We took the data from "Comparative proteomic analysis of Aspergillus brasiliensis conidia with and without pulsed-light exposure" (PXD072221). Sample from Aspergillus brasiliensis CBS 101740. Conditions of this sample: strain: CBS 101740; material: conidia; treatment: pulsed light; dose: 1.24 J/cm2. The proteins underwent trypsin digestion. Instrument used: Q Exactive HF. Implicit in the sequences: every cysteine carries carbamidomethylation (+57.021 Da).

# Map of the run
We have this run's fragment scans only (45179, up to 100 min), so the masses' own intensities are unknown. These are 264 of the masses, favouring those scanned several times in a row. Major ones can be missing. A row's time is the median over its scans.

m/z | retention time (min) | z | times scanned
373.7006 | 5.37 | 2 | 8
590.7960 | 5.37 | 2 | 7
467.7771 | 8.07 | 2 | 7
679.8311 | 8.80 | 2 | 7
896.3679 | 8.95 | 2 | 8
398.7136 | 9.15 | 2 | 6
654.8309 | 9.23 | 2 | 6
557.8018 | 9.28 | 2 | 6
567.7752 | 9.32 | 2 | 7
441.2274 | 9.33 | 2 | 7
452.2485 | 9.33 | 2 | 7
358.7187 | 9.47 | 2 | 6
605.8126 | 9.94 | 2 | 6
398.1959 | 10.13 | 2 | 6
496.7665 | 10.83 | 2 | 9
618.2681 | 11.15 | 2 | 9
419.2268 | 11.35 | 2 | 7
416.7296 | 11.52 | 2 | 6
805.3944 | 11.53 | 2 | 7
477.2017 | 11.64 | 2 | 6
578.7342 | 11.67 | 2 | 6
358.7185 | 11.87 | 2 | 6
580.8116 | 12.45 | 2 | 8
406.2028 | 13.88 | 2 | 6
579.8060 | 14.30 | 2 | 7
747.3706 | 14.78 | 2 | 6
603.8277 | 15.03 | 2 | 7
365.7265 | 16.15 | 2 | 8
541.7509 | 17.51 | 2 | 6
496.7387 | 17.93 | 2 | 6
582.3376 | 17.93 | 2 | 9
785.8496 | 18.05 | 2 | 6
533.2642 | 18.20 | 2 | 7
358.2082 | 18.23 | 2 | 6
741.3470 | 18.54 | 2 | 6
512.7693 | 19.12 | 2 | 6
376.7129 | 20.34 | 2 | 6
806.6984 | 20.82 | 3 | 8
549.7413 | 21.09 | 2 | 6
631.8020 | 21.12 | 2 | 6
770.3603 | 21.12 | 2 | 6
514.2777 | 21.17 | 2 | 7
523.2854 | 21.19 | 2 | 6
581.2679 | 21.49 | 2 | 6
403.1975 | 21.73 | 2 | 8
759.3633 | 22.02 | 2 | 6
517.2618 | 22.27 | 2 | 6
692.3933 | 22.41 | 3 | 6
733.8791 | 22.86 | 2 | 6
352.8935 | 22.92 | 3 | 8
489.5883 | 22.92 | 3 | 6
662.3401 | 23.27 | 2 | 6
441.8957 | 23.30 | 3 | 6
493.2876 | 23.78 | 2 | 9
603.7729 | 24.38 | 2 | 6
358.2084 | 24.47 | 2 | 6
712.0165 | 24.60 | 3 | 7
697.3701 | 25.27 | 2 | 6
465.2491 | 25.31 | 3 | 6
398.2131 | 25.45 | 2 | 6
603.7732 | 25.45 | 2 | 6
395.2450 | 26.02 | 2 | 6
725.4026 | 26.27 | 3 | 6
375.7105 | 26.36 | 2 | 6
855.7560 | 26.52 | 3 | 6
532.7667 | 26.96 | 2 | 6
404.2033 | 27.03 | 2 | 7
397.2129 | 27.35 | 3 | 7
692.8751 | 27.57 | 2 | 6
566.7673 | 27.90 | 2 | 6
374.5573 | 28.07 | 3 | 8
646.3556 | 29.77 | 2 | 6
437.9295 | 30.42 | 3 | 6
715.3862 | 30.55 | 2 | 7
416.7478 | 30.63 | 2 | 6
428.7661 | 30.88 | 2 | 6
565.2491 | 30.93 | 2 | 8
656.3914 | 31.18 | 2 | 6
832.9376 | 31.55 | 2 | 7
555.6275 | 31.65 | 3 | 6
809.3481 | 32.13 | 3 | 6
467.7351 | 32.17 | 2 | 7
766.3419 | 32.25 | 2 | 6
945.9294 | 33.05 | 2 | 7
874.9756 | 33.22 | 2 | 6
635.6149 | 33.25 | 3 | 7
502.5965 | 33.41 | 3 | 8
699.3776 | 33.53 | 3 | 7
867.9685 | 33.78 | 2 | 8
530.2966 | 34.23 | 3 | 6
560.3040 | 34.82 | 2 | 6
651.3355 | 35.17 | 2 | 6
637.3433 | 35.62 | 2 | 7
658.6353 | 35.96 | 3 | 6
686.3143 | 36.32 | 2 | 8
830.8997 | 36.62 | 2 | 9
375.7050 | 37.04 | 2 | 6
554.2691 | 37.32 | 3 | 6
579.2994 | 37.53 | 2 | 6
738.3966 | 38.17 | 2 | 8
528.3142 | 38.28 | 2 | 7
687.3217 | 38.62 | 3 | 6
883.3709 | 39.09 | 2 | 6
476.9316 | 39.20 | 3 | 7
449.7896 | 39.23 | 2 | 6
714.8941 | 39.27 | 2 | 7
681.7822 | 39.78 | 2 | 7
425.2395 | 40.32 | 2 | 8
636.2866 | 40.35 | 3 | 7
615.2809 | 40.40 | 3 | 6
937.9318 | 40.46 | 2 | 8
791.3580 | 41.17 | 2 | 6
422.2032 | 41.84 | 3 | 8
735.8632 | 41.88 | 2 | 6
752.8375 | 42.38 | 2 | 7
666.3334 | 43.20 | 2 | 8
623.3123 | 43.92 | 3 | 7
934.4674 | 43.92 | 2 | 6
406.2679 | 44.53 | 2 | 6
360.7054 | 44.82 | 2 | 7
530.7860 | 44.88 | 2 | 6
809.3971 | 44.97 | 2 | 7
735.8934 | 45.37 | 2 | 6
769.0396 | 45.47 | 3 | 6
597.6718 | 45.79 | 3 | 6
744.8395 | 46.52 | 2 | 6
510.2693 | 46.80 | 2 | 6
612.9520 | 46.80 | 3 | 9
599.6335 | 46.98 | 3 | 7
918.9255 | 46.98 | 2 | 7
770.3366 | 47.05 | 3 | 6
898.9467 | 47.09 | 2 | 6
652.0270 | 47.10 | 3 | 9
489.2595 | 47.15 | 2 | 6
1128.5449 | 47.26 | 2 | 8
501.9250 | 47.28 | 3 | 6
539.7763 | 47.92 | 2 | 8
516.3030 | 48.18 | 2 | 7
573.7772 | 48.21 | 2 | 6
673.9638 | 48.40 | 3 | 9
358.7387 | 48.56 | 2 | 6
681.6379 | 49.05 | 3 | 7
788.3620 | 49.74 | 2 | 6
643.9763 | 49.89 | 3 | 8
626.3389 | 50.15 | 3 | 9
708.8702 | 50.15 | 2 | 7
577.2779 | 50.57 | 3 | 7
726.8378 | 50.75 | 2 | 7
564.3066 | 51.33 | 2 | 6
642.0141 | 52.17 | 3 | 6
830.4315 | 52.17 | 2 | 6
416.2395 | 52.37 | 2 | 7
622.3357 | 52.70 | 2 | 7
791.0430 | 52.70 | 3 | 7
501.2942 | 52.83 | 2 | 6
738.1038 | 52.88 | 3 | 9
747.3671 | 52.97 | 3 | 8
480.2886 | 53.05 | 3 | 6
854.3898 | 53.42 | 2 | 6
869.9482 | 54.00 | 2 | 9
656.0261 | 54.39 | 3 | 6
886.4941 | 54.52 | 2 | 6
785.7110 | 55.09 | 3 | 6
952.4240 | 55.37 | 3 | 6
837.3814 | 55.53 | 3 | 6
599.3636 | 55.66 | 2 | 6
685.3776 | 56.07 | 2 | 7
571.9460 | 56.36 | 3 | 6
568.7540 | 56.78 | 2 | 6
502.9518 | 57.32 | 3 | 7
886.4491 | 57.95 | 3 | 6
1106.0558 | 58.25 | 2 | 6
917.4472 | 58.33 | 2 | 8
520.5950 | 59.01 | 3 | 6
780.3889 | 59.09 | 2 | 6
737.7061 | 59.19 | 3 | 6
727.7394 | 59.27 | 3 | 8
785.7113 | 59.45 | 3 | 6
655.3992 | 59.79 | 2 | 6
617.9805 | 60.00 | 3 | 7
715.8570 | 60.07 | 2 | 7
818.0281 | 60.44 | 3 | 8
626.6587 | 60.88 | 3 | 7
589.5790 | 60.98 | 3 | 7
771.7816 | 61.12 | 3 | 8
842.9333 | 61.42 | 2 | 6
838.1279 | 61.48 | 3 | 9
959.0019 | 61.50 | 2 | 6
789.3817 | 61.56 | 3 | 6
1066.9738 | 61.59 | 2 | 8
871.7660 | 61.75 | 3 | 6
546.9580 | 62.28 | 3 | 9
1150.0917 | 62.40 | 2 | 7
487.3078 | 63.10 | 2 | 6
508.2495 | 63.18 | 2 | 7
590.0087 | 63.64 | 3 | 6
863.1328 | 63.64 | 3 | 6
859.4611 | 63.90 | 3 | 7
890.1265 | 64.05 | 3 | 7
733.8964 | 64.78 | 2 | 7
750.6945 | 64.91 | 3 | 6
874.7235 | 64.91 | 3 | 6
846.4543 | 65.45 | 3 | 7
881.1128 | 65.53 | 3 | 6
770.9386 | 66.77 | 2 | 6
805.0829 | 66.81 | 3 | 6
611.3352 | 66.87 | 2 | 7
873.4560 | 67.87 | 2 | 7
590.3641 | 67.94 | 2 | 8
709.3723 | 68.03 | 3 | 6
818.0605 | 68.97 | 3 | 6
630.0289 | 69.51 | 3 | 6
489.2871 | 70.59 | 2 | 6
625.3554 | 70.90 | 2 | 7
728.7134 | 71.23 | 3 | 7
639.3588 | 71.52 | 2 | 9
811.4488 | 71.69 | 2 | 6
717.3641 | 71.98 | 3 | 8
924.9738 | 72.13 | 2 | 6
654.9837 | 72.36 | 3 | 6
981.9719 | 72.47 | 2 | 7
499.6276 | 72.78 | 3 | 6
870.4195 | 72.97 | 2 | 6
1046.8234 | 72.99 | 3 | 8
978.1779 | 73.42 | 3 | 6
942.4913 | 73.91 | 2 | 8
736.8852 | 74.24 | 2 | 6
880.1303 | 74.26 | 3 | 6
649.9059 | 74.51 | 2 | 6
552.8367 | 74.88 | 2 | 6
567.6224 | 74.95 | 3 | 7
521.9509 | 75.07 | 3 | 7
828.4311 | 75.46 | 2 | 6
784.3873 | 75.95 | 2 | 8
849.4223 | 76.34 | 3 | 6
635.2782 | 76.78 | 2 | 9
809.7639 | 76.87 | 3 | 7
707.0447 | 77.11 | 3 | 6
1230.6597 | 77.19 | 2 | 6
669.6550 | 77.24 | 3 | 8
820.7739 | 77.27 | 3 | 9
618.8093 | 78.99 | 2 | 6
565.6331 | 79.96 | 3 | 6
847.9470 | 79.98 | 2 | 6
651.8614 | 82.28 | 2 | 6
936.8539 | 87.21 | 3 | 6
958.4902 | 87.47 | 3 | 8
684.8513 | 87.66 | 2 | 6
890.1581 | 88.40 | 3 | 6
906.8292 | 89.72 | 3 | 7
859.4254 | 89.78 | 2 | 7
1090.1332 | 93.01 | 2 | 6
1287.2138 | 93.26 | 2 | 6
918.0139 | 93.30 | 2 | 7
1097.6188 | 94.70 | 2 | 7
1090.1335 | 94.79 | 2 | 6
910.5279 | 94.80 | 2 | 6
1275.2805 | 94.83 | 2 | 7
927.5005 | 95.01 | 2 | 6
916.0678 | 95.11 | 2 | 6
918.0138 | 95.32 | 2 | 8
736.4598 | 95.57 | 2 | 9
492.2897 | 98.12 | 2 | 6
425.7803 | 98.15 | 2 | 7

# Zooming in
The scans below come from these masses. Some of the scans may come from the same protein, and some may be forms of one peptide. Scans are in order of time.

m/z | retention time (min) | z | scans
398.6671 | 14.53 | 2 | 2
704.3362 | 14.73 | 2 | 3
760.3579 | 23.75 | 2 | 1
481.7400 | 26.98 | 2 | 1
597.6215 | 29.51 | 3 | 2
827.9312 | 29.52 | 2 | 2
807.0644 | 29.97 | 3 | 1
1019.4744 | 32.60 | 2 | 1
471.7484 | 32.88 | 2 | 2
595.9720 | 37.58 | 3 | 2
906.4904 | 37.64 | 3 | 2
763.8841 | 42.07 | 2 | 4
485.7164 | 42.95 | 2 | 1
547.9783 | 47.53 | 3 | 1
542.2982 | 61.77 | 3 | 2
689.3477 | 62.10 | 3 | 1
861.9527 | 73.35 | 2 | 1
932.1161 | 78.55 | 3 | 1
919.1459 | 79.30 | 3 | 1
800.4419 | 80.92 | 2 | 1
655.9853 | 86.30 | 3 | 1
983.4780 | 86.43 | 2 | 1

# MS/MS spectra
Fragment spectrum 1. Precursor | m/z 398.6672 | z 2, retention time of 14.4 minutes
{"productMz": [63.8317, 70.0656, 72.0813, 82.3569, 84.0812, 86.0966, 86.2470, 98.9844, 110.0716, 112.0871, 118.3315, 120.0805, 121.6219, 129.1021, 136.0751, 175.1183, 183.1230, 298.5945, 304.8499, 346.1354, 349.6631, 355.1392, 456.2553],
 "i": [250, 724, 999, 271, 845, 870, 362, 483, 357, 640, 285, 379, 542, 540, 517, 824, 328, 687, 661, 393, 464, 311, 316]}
Fragment assignments: no assignments
Best hit: unknown

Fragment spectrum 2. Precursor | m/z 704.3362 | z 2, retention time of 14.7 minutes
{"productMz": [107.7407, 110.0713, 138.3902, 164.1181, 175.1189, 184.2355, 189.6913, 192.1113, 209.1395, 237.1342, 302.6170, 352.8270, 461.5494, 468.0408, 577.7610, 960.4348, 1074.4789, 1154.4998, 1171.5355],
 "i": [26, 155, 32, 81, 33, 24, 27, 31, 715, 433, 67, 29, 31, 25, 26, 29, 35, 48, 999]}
Fragment assignments:
ion	m/z
y(1)	175.1189
y(7)	960.4348
y(8)	1074.4789
y(9)	1171.5355
b(2)	237.1342
y(9)-NH3	1154.4998
y(9)-NH3++	577.7610
a(2)	209.1395
immonium H	110.0713
Best hit: HVPNTTQEYYR [high, 90%]
Source protein: Opsin (ASPBRDRAFT_200820, A0A1L9U483)

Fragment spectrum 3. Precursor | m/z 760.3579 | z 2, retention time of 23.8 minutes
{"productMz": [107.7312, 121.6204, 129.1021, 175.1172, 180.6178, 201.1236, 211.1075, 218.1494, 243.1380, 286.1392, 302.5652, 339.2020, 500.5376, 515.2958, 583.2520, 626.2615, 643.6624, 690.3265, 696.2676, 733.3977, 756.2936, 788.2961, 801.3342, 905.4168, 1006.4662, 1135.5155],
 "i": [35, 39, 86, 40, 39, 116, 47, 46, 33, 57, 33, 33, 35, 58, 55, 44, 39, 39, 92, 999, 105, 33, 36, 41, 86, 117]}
Fragment assignments:
ion	m/z
y(2)	218.1494
y(6)	690.3265
y(8)	905.4168
y(9)	1006.4662
y(10)	1135.5155
b(3)	286.1392
y(1)-H2O	129.1021
b(2)-H2O	211.1075
a(2)	201.1236
Best hit: EVGVETSQEDVEAK [high, 90%]
Source protein: ABC transporter domain-containing protein (ASPBRDRAFT_29354, A0A1L9UKX1)

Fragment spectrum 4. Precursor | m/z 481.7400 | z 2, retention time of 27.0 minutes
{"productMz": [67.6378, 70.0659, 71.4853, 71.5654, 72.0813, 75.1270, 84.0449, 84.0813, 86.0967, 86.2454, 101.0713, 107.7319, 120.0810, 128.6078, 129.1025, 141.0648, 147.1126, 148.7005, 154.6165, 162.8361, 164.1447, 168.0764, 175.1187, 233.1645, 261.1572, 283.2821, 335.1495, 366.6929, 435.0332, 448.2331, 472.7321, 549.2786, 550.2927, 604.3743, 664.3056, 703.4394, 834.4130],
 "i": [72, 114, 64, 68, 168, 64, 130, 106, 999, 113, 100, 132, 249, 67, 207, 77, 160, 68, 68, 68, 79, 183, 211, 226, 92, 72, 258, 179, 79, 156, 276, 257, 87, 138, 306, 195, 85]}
Fragment assignments:
ion	m/z
y(1)	175.1187
y(2)	335.1495
y(3)	448.2331
y(4)	549.2786
y(5)	664.3056
y(7)	834.4130
b(2)-H2O	168.0764
a(1)	101.0713
precursor-H2O++	472.7321
immonium Q-NH3	84.0449
immonium L/I	86.0967
Best hit: QGLDTLCR [very high, 99%]
Source protein: ABC transporter domain-containing protein (ASPBRDRAFT_29354, A0A1L9UKX1)

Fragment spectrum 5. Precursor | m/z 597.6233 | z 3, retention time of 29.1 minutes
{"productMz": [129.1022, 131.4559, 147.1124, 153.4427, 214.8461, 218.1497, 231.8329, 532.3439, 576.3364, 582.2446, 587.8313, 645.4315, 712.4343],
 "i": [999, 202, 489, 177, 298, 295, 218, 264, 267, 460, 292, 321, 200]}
Fragment assignments:
ion	m/z
y(1)	147.1124
y(2)	218.1497
y(6)	576.3364
b(5)	582.2446
y(1)-H2O	129.1022
Best hit: SEEHVFATENASASIAK [high, 90%]
Source protein: Importin N-terminal domain-containing protein (ASPBRDRAFT_56481, A0A1L9UGB0)

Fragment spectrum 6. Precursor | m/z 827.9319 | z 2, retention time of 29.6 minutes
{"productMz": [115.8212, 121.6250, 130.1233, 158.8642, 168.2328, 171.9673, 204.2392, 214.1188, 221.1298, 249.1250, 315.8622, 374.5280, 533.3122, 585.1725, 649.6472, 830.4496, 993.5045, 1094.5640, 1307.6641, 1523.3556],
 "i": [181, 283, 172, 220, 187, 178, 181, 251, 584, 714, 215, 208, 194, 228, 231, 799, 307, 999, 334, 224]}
Fragment assignments:
ion	m/z
y(8)	830.4496
y(9)	993.5045
y(10)	1094.5640
y(12)	1307.6641
b(2)	249.1250
a(2)	221.1298
VN internal	214.1188
Best hit: TFVNVTYGPNASTRK [high, 90%]
Source protein: Ribosomal eL28/Mak16 domain-containing protein (ASPBRDRAFT_198802, A0A1L9UC31)

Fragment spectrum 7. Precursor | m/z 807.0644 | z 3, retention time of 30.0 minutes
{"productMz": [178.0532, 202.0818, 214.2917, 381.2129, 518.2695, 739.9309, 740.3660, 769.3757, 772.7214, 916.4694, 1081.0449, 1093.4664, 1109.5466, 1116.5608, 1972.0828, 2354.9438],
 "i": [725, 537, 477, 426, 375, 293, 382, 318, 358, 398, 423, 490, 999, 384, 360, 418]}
Fragment assignments:
ion	m/z
y(3)	381.2129
y(4)	518.2695
y(9)	1116.5608
y(15)++	916.4694
y(19)++	1081.0449
y(20)++	1109.5466
b(2)	202.0818
b(11)	1093.4664
Best hit: NSGGGSQFSRDPLNLENKHSFK [high, 90%]
Source protein: Ribosomal eL28/Mak16 domain-containing protein (ASPBRDRAFT_198802, A0A1L9UC31)

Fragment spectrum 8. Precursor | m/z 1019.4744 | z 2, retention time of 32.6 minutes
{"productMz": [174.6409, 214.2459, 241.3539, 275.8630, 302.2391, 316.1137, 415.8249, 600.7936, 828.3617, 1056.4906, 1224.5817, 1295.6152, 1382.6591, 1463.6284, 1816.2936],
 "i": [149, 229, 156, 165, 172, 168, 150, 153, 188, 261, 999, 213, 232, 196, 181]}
Fragment assignments:
ion	m/z
y(10)	1056.4906
y(12)	1224.5817
y(13)	1295.6152
y(14)	1382.6591
b(3)	316.1137
Best hit: AEDTPAASAPAPDAGEPSVER [high, 90%]
Source protein: PWWP domain-containing protein (ASPBRDRAFT_30009, A0A1L9UIT6)

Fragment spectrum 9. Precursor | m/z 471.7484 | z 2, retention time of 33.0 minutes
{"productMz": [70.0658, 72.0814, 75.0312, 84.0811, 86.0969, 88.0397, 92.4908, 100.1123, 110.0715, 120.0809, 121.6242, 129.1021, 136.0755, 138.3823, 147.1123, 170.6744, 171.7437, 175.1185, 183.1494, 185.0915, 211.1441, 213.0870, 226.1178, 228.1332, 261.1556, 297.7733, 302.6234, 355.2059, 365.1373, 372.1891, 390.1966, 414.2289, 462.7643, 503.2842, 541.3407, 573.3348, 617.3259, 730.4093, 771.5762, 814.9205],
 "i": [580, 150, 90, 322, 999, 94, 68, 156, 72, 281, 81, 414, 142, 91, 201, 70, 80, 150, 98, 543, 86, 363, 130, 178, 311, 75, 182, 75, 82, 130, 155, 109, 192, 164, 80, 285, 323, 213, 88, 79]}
Fragment assignments:
ion	m/z
y(1)	147.1123
y(2)	261.1556
y(3)	390.1966
y(4)	503.2842
y(5)	617.3259
y(6)	730.4093
y(7)++	414.2289
b(2)	213.0870
y(1)-H2O	129.1021
y(3)-H2O	372.1891
a(1)	88.0397
a(2)	185.0915
PL-CO internal	183.1494
PL internal	211.1441
LN internal	228.1332
immonium P	70.0658
immonium K-NH3	84.0811
immonium L/I	86.0969
Best hit: DPLNLENK [very high, 99%]
Source protein: Ribosomal eL28/Mak16 domain-containing protein (ASPBRDRAFT_198802, A0A1L9UC31)

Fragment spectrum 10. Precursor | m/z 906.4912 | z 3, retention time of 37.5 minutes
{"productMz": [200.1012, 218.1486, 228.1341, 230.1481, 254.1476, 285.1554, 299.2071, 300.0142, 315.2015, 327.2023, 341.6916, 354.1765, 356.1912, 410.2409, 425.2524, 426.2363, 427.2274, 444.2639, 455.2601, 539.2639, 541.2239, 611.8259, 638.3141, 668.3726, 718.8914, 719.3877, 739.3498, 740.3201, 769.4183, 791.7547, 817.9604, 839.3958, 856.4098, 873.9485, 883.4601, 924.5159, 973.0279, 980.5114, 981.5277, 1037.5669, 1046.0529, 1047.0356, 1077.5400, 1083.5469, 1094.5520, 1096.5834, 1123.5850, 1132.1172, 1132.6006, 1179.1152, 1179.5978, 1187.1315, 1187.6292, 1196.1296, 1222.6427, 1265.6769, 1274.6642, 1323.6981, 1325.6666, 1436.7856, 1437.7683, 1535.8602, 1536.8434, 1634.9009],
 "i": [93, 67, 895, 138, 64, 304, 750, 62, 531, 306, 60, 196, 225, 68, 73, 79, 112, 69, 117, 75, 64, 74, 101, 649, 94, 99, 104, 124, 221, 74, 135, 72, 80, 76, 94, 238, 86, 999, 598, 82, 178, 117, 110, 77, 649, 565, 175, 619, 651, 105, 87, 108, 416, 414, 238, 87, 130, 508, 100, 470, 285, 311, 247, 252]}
Fragment assignments:
ion	m/z
y(2)	218.1486
y(3)	315.2015
y(6)	668.3726
y(7)	769.4183
y(8)	883.4601
y(9)	980.5114
y(10)	1094.5520
y(11)	1222.6427
y(11)++	611.8259
y(12)	1323.6981
y(13)	1436.7856
y(13)++	718.8914
y(14)	1535.8602
y(15)	1634.9009
y(15)++	817.9604
y(18)++	924.5159
y(19)++	981.5277
y(20)++	1046.0529
y(21)++	1096.5834
y(22)++	1132.1172
y(23)++	1196.1296
b(3)	228.1341
b(4)	327.2023
b(5)	455.2601
b(12)	1083.5469
y(4)-H2O	425.2524
y(4)-NH3	426.2363
y(10)-NH3	1077.5400
y(10)-NH3++	539.2639
y(19)-NH3++	973.0279
y(22)-NH3++	1123.5850
y(23)-H2O++	1187.1315
y(23)-NH3++	1187.6292
y(25)-NH3++	1265.6769
b(8)-NH3	739.3498
a(4)	299.2071
QA internal	200.1012
TK internal	230.1481
GVQ internal	285.1554
PQQ internal	354.1765
GVQA internal	356.1912
y(13)++ isotope	719.3877
Best hit: AVGVQATENGGVVVITKNPNTPQQPAK [very high, 99%]
Source protein: Ribosomal eL28/Mak16 domain-containing protein (ASPBRDRAFT_198802, A0A1L9UC31)

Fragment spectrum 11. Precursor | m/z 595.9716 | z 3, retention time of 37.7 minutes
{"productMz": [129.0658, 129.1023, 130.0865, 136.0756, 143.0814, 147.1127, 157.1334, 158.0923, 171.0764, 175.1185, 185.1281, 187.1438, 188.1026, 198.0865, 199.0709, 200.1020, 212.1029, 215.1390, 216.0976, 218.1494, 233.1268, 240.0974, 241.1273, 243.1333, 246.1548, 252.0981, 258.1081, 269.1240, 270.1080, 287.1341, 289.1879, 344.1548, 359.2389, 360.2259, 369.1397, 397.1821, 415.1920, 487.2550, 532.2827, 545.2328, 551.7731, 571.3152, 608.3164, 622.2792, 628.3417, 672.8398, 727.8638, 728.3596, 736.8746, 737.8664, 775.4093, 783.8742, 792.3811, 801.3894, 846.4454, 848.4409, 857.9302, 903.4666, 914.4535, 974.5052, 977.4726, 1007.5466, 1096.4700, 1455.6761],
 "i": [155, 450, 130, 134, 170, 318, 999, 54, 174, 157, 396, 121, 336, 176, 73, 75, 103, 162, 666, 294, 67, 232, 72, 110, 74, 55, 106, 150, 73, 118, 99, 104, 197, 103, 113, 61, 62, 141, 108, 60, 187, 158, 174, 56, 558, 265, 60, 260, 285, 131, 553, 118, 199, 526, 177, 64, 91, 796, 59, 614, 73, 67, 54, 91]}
Fragment assignments:
ion	m/z
y(1)	147.1127
y(2)	218.1494
y(3)	289.1879
y(4)	360.2259
y(9)++	487.2550
y(10)++	551.7731
y(11)++	608.3164
y(12)++	672.8398
y(13)++	736.8746
y(14)++	801.3894
y(15)++	857.9302
b(2)	185.1281
y(1)-H2O	129.1023
y(1)-NH3	130.0865
y(13)-H2O++	727.8638
y(13)-NH3++	728.3596
y(14)-H2O++	792.3811
a(2)	157.1334
Best hit: ALEQEIEEREAQAAAK [very high, 99%]
Source protein: PWWP domain-containing protein (ASPBRDRAFT_30009, A0A1L9UIT6)
Likely co-fragmented peptide: NTAGAFGPDLAR (2+), giving y(1) 175.1185, b(2) 216.0976, y(2) 246.1548, b(3) 287.1341, b(4) 344.1548, y(3) 359.2389, b(5) 415.1920, y(5) 571.3152, y(6) 628.3417, y(7) 775.4093, y(8) 846.4454, y(9) 903.4666, y(10) 974.5052

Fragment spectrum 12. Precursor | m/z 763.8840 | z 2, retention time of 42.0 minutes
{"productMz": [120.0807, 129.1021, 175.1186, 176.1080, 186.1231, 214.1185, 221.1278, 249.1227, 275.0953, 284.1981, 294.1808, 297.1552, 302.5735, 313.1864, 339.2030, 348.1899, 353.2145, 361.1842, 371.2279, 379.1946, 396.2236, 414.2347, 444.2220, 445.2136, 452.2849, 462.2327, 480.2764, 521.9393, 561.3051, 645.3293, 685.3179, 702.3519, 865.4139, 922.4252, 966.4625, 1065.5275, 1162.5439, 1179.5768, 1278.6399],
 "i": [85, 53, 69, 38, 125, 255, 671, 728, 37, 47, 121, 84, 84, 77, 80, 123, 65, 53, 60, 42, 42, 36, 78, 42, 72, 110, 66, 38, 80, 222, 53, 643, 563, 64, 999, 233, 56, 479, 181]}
Against scan 6, the neutral mass is about 128.10 Da lighter. The peaks in common include scan 6's b(2). Shifted by that mass: scan 6's y(8) to 702.3519 (y(7) here), y(9) to 865.4139 (y(8) here), y(10) to 966.4625 (y(9) here), y(12) to 1179.5768 (y(11) here).
Fragment assignments:
ion	m/z
y(1)	175.1186
y(6)	645.3293
y(7)	702.3519
y(8)	865.4139
y(9)	966.4625
y(10)	1065.5275
y(11)	1179.5768
y(12)	1278.6399
b(2)	249.1227
b(3)	348.1899
b(4)	462.2327
b(5)	561.3051
y(7)-NH3	685.3179
y(11)-NH3	1162.5439
b(4)-H2O	444.2220
a(2)	221.1278
VN-CO internal	186.1231
VN internal	214.1185
VNV internal	313.1864
FVN internal	361.1842
VNVT internal	414.2347
immonium F	120.0807
Best hit: TFVNVTYGPNASTR [very high, 99%]
Source protein: Ribosomal eL28/Mak16 domain-containing protein (ASPBRDRAFT_198802, A0A1L9UC31)

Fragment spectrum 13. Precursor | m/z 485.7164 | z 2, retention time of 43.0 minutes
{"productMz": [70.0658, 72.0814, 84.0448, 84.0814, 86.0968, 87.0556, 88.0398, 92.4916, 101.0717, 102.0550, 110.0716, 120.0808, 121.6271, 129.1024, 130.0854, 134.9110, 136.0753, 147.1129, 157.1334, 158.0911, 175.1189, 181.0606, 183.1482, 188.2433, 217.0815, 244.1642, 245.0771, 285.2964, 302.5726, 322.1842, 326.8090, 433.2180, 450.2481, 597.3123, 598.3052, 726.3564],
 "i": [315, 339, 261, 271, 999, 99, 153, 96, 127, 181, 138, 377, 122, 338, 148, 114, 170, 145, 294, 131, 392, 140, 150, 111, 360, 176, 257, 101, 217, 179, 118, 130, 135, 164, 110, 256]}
Fragment assignments:
ion	m/z
y(1)	175.1189
y(2)	322.1842
y(3)	450.2481
y(4)	597.3123
y(5)	726.3564
b(2)	245.0771
y(1)-NH3	158.0911
y(3)-NH3	433.2180
a(1)	88.0398
a(2)	217.0815
immonium E-H2O	84.0448
immonium Q	101.0717
immonium E	102.0550
immonium F	120.0808
Best hit: DEEFQFR [very high, 99%]
Source protein: PWWP domain-containing protein (ASPBRDRAFT_30009, A0A1L9UIT6)

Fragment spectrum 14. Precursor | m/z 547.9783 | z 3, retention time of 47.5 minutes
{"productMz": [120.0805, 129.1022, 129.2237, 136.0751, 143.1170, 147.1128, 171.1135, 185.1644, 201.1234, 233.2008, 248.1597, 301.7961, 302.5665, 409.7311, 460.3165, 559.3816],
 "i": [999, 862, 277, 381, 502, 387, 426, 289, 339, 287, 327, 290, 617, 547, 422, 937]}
Fragment assignments:
ion	m/z
y(1)	147.1128
y(2)	248.1597
y(4)	460.3165
y(5)	559.3816
b(2)	171.1135
y(1)-H2O	129.1022
a(2)	143.1170
Best hit: AVGVQATENGGVVVITK [high, 90%]
Source protein: Ribosomal eL28/Mak16 domain-containing protein (ASPBRDRAFT_198802, A0A1L9UC31)

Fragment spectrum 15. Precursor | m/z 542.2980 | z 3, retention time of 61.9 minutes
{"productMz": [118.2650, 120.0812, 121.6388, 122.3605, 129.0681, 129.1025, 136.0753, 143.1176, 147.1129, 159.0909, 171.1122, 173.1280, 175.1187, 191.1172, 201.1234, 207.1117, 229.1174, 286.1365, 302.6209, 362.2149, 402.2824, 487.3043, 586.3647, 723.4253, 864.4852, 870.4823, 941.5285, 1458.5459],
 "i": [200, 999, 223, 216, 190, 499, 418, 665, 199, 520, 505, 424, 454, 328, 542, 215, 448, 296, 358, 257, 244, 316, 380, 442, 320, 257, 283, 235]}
Fragment assignments:
ion	m/z
y(1)	175.1187
y(5)	586.3647
y(6)	723.4253
y(6)++	362.2149
y(7)	870.4823
y(8)	941.5285
b(2)	171.1122
a(2)	143.1176
VE-CO internal	201.1234
VE internal	229.1174
VDA internal	286.1365
immonium F	120.0812
Best hit: GLVEVDAAFHVQIAR [very high, 99%]
Source protein: Uncharacterized protein (ASPBRDRAFT_129606, A0A1L9UDM2)

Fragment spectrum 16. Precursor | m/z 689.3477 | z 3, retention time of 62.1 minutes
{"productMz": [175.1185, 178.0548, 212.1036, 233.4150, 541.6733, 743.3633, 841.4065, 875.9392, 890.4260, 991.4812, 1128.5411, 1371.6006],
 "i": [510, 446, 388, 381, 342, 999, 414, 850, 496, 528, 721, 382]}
Fragment assignments:
ion	m/z
y(1)	175.1185
y(7)	743.3633
y(8)	890.4260
y(9)	991.4812
y(10)	1128.5411
y(16)++	875.9392
Best hit: DSIPANNLLHTFPEGDVAR [high, 90%]
Source protein: Uncharacterized protein (ASPBRDRAFT_31896, A0A1L9UED0)

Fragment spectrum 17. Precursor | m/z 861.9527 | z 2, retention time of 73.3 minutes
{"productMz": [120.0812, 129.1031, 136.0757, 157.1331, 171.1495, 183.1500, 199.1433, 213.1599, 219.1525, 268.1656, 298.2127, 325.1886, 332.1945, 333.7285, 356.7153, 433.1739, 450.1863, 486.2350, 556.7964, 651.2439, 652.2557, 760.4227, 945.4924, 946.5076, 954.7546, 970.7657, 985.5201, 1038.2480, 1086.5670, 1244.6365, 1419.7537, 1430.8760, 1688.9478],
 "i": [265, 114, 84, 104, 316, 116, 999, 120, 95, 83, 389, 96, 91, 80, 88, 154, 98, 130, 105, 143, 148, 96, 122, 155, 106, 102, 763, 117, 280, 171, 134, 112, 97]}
Fragment assignments:
ion	m/z
y(10)	985.5201
y(11)	1086.5670
y(13)	1244.6365
b(3)	332.1945
a(2)	157.1331
immonium F	120.0812
Best hit: IAFFSATPQGGGVALMR [high, 90%]
Source protein: Uncharacterized protein (ASPBRDRAFT_129606, A0A1L9UDM2)

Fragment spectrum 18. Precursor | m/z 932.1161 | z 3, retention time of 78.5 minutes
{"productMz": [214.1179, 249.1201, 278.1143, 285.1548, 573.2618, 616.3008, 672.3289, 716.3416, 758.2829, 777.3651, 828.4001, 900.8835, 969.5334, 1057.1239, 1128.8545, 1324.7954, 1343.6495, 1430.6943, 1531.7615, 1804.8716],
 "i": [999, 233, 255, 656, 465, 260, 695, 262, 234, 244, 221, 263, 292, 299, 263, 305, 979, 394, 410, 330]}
Fragment assignments:
ion	m/z
y(5)	573.2618
y(6)	672.3289
y(12)	1343.6495
y(13)	1430.6943
y(16)	1804.8716
b(2)	214.1179
b(3)	285.1548
NY internal	278.1143
Best hit: NVAWLENYLCTSPCTSIIVSHDSK [high, 90%]
Source protein: ABC transporter domain-containing protein (ASPBRDRAFT_29354, A0A1L9UKX1)

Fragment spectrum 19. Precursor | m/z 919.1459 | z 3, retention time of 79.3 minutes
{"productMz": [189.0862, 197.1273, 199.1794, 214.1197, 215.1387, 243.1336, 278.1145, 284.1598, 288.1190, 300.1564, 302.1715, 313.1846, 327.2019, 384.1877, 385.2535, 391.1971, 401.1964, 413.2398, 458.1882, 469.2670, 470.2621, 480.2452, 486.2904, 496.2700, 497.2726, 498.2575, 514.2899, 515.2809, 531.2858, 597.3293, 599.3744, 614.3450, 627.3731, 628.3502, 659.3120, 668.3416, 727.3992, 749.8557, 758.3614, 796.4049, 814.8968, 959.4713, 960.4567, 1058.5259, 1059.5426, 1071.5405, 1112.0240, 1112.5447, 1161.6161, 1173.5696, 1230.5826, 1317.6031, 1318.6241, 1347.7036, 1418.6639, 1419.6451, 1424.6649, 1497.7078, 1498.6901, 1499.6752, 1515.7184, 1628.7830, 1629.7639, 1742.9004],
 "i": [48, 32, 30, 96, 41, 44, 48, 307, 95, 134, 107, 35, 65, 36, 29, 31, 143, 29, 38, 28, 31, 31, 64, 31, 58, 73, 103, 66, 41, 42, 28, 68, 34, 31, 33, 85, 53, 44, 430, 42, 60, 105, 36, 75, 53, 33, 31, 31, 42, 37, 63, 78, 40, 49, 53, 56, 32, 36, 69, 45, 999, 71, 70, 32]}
Fragment assignments:
ion	m/z
y(4)	531.2858
y(5)	668.3416
y(6)	796.4049
y(7)	959.4713
y(7)++	480.2452
y(8)	1058.5259
y(9)	1173.5696
y(10)	1230.5826
y(11)	1317.6031
y(11)++	659.3120
y(12)	1418.6639
y(13)	1515.7184
y(13)++	758.3614
y(14)	1628.7830
y(14)++	814.8968
y(19)++	1071.5405
b(2)	189.0862
b(3)	302.1715
b(5)	515.2809
b(6)	614.3450
y(13)-H2O	1497.7078
y(13)-NH3	1498.6901
y(13)-NH3++	749.8557
y(20)-NH3++	1112.5447
b(3)-H2O	284.1598
b(5)-H2O	497.2726
b(5)-NH3	498.2575
b(6)-NH3	597.3293
TL-H2O internal	197.1273
VN internal	214.1197
TL internal	215.1387
EL internal	243.1336
TGE internal	288.1190
GEL internal	300.1564
VNV internal	313.1846
LVN internal	327.2019
VYQ internal	391.1971
GELI internal	413.2398
PTSGD internal	458.1882
Best hit: STLVNVLTGELIPTSGDVYQHENIR [very high, 99%]
Source protein: ABC transporter domain-containing protein (ASPBRDRAFT_29354, A0A1L9UKX1)

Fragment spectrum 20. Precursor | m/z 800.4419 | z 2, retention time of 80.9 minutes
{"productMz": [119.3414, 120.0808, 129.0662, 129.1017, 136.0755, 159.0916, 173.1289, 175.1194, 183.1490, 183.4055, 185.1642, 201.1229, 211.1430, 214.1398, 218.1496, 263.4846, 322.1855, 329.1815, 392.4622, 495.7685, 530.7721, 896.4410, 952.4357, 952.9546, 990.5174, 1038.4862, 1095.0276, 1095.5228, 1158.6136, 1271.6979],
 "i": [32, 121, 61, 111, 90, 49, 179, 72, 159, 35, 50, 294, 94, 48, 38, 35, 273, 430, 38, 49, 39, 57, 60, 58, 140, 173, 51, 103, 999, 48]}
Fragment assignments:
ion	m/z
y(1)	175.1194
y(2)	322.1855
y(8)	990.5174
y(8)++	495.7685
y(10)	1158.6136
y(11)	1271.6979
b(2)	201.1229
b(3)	329.1815
a(2)	173.1289
IP-CO internal	183.1490
IP internal	211.1430
immonium F	120.0808
Best hit: SLQIPAPTLELDFR [high, 90%]
Source protein: Uncharacterized protein (ASPBRDRAFT_31896, A0A1L9UED0)

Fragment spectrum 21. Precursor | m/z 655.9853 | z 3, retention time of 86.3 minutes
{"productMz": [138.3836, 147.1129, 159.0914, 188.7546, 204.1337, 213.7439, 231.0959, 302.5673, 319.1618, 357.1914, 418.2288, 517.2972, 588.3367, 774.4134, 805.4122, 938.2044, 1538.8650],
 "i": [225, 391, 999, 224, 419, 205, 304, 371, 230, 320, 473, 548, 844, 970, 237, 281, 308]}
Fragment assignments:
ion	m/z
y(1)	147.1129
y(2)	204.1337
y(3)	319.1618
y(4)	418.2288
y(5)	517.2972
y(6)	588.3367
y(7)	774.4134
TE internal	231.0959
VWA internal	357.1914
immonium W	159.0914
Best hit: EFTENLTEEVWAVVDGK [high, 90%]
Source protein: ABC transporter domain-containing protein (ASPBRDRAFT_29354, A0A1L9UKX1)

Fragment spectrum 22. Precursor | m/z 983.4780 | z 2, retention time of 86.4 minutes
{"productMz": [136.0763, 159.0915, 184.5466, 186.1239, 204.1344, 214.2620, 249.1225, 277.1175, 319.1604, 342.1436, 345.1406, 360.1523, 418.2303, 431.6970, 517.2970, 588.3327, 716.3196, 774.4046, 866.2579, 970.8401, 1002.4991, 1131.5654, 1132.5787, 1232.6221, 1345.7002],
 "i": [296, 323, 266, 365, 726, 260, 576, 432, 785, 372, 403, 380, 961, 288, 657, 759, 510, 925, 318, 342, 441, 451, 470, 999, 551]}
The same neutral mass as scan 21, at another charge and at about the same time. Shared peaks include that scan's y(2), y(3), y(4), y(5), y(6) and y(7).
Fragment assignments:
ion	m/z
y(2)	204.1344
y(3)	319.1604
y(4)	418.2303
y(5)	517.2970
y(6)	588.3327
y(7)	774.4046
y(10)	1131.5654
y(11)	1232.6221
y(12)	1345.7002
b(2)	277.1175
y(2)-H2O	186.1239
b(3)-H2O	360.1523
b(6)-H2O	716.3196
a(2)	249.1225
TEN internal	345.1406
immonium W	159.0915
y(10) isotope	1132.5787
Best hit: EFTENLTEEVWAVVDGK [very high, 99%]
Source protein: ABC transporter domain-containing protein (ASPBRDRAFT_29354, A0A1L9UKX1)

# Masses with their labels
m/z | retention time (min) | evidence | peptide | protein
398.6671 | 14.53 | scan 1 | unknown | -
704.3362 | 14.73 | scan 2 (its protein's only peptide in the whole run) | HVPNTTQEYYR | Opsin (A0A1L9U483) (rests on one peptide)
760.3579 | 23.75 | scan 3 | EVGVETSQEDVEAK | ABC transporter domain-containing protein (A0A1L9UKX1)
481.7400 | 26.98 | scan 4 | QGLDTLCR | ABC transporter domain-containing protein (A0A1L9UKX1)
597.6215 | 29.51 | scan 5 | SEEHVFATENASASIAK | Importin N-terminal domain-containing protein (A0A1L9UGB0)
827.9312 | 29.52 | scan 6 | TFVNVTYGPNASTRK | Ribosomal eL28/Mak16 domain-containing protein (A0A1L9UC31)
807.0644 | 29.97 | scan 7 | NSGGGSQFSRDPLNLENKHSFK | Ribosomal eL28/Mak16 domain-containing protein (A0A1L9UC31)
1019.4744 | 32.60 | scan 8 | AEDTPAASAPAPDAGEPSVER | PWWP domain-containing protein (A0A1L9UIT6)
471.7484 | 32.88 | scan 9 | DPLNLENK | Ribosomal eL28/Mak16 domain-containing protein (A0A1L9UC31)
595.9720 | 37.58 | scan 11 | ALEQEIEEREAQAAAK | PWWP domain-containing protein (A0A1L9UIT6)
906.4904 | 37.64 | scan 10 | AVGVQATENGGVVVITKNPNTPQQPAK | Ribosomal eL28/Mak16 domain-containing protein (A0A1L9UC31)
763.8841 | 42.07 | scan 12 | TFVNVTYGPNASTR | Ribosomal eL28/Mak16 domain-containing protein (A0A1L9UC31)
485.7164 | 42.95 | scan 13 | DEEFQFR | PWWP domain-containing protein (A0A1L9UIT6)
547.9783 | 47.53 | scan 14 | AVGVQATENGGVVVITK | Ribosomal eL28/Mak16 domain-containing protein (A0A1L9UC31)
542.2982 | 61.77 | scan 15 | GLVEVDAAFHVQIAR | Uncharacterized protein (A0A1L9UDM2)
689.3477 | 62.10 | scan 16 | DSIPANNLLHTFPEGDVAR | Uncharacterized protein (A0A1L9UED0)
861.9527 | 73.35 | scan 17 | IAFFSATPQGGGVALMR | Uncharacterized protein (A0A1L9UDM2)
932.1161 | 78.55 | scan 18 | NVAWLENYLCTSPCTSIIVSHDSK | ABC transporter domain-containing protein (A0A1L9UKX1)
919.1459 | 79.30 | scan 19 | STLVNVLTGELIPTSGDVYQHENIR | ABC transporter domain-containing protein (A0A1L9UKX1)
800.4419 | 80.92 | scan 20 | SLQIPAPTLELDFR | Uncharacterized protein (A0A1L9UED0)
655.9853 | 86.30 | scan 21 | EFTENLTEEVWAVVDGK | ABC transporter domain-containing protein (A0A1L9UKX1)
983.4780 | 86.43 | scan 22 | EFTENLTEEVWAVVDGK | ABC transporter domain-containing protein (A0A1L9UKX1)

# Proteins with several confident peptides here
- Scans 3, 4, 18, 19, 21 and 22: 5 peptides of ABC transporter domain-containing protein (ASPBRDRAFT_29354, A0A1L9UKX1). These scans cover residues 329-336, 536-549, 601-624, 731-755 and 977-993 of its 1064 residues.
- Scans 6, 7, 9, 10, 12 and 14: 6 peptides of Ribosomal eL28/Mak16 domain-containing protein (ASPBRDRAFT_198802, A0A1L9UC31). These scans cover residues 25-46 and 55-96 of its 153 residues.
- Scans 8, 11 and 13: 3 peptides of PWWP domain-containing protein (ASPBRDRAFT_30009, A0A1L9UIT6). These scans cover residues 2-22, 306-321 and 519-525 of its 667 residues.
- Scans 15 and 17: 2 peptides of Uncharacterized protein (ASPBRDRAFT_129606, A0A1L9UDM2). These scans cover residues 190-204 and 234-250 of its 691 residues.
- Scans 16 and 20: 2 peptides of Uncharacterized protein (ASPBRDRAFT_31896, A0A1L9UED0). These scans cover residues 246-278 of its 424 residues.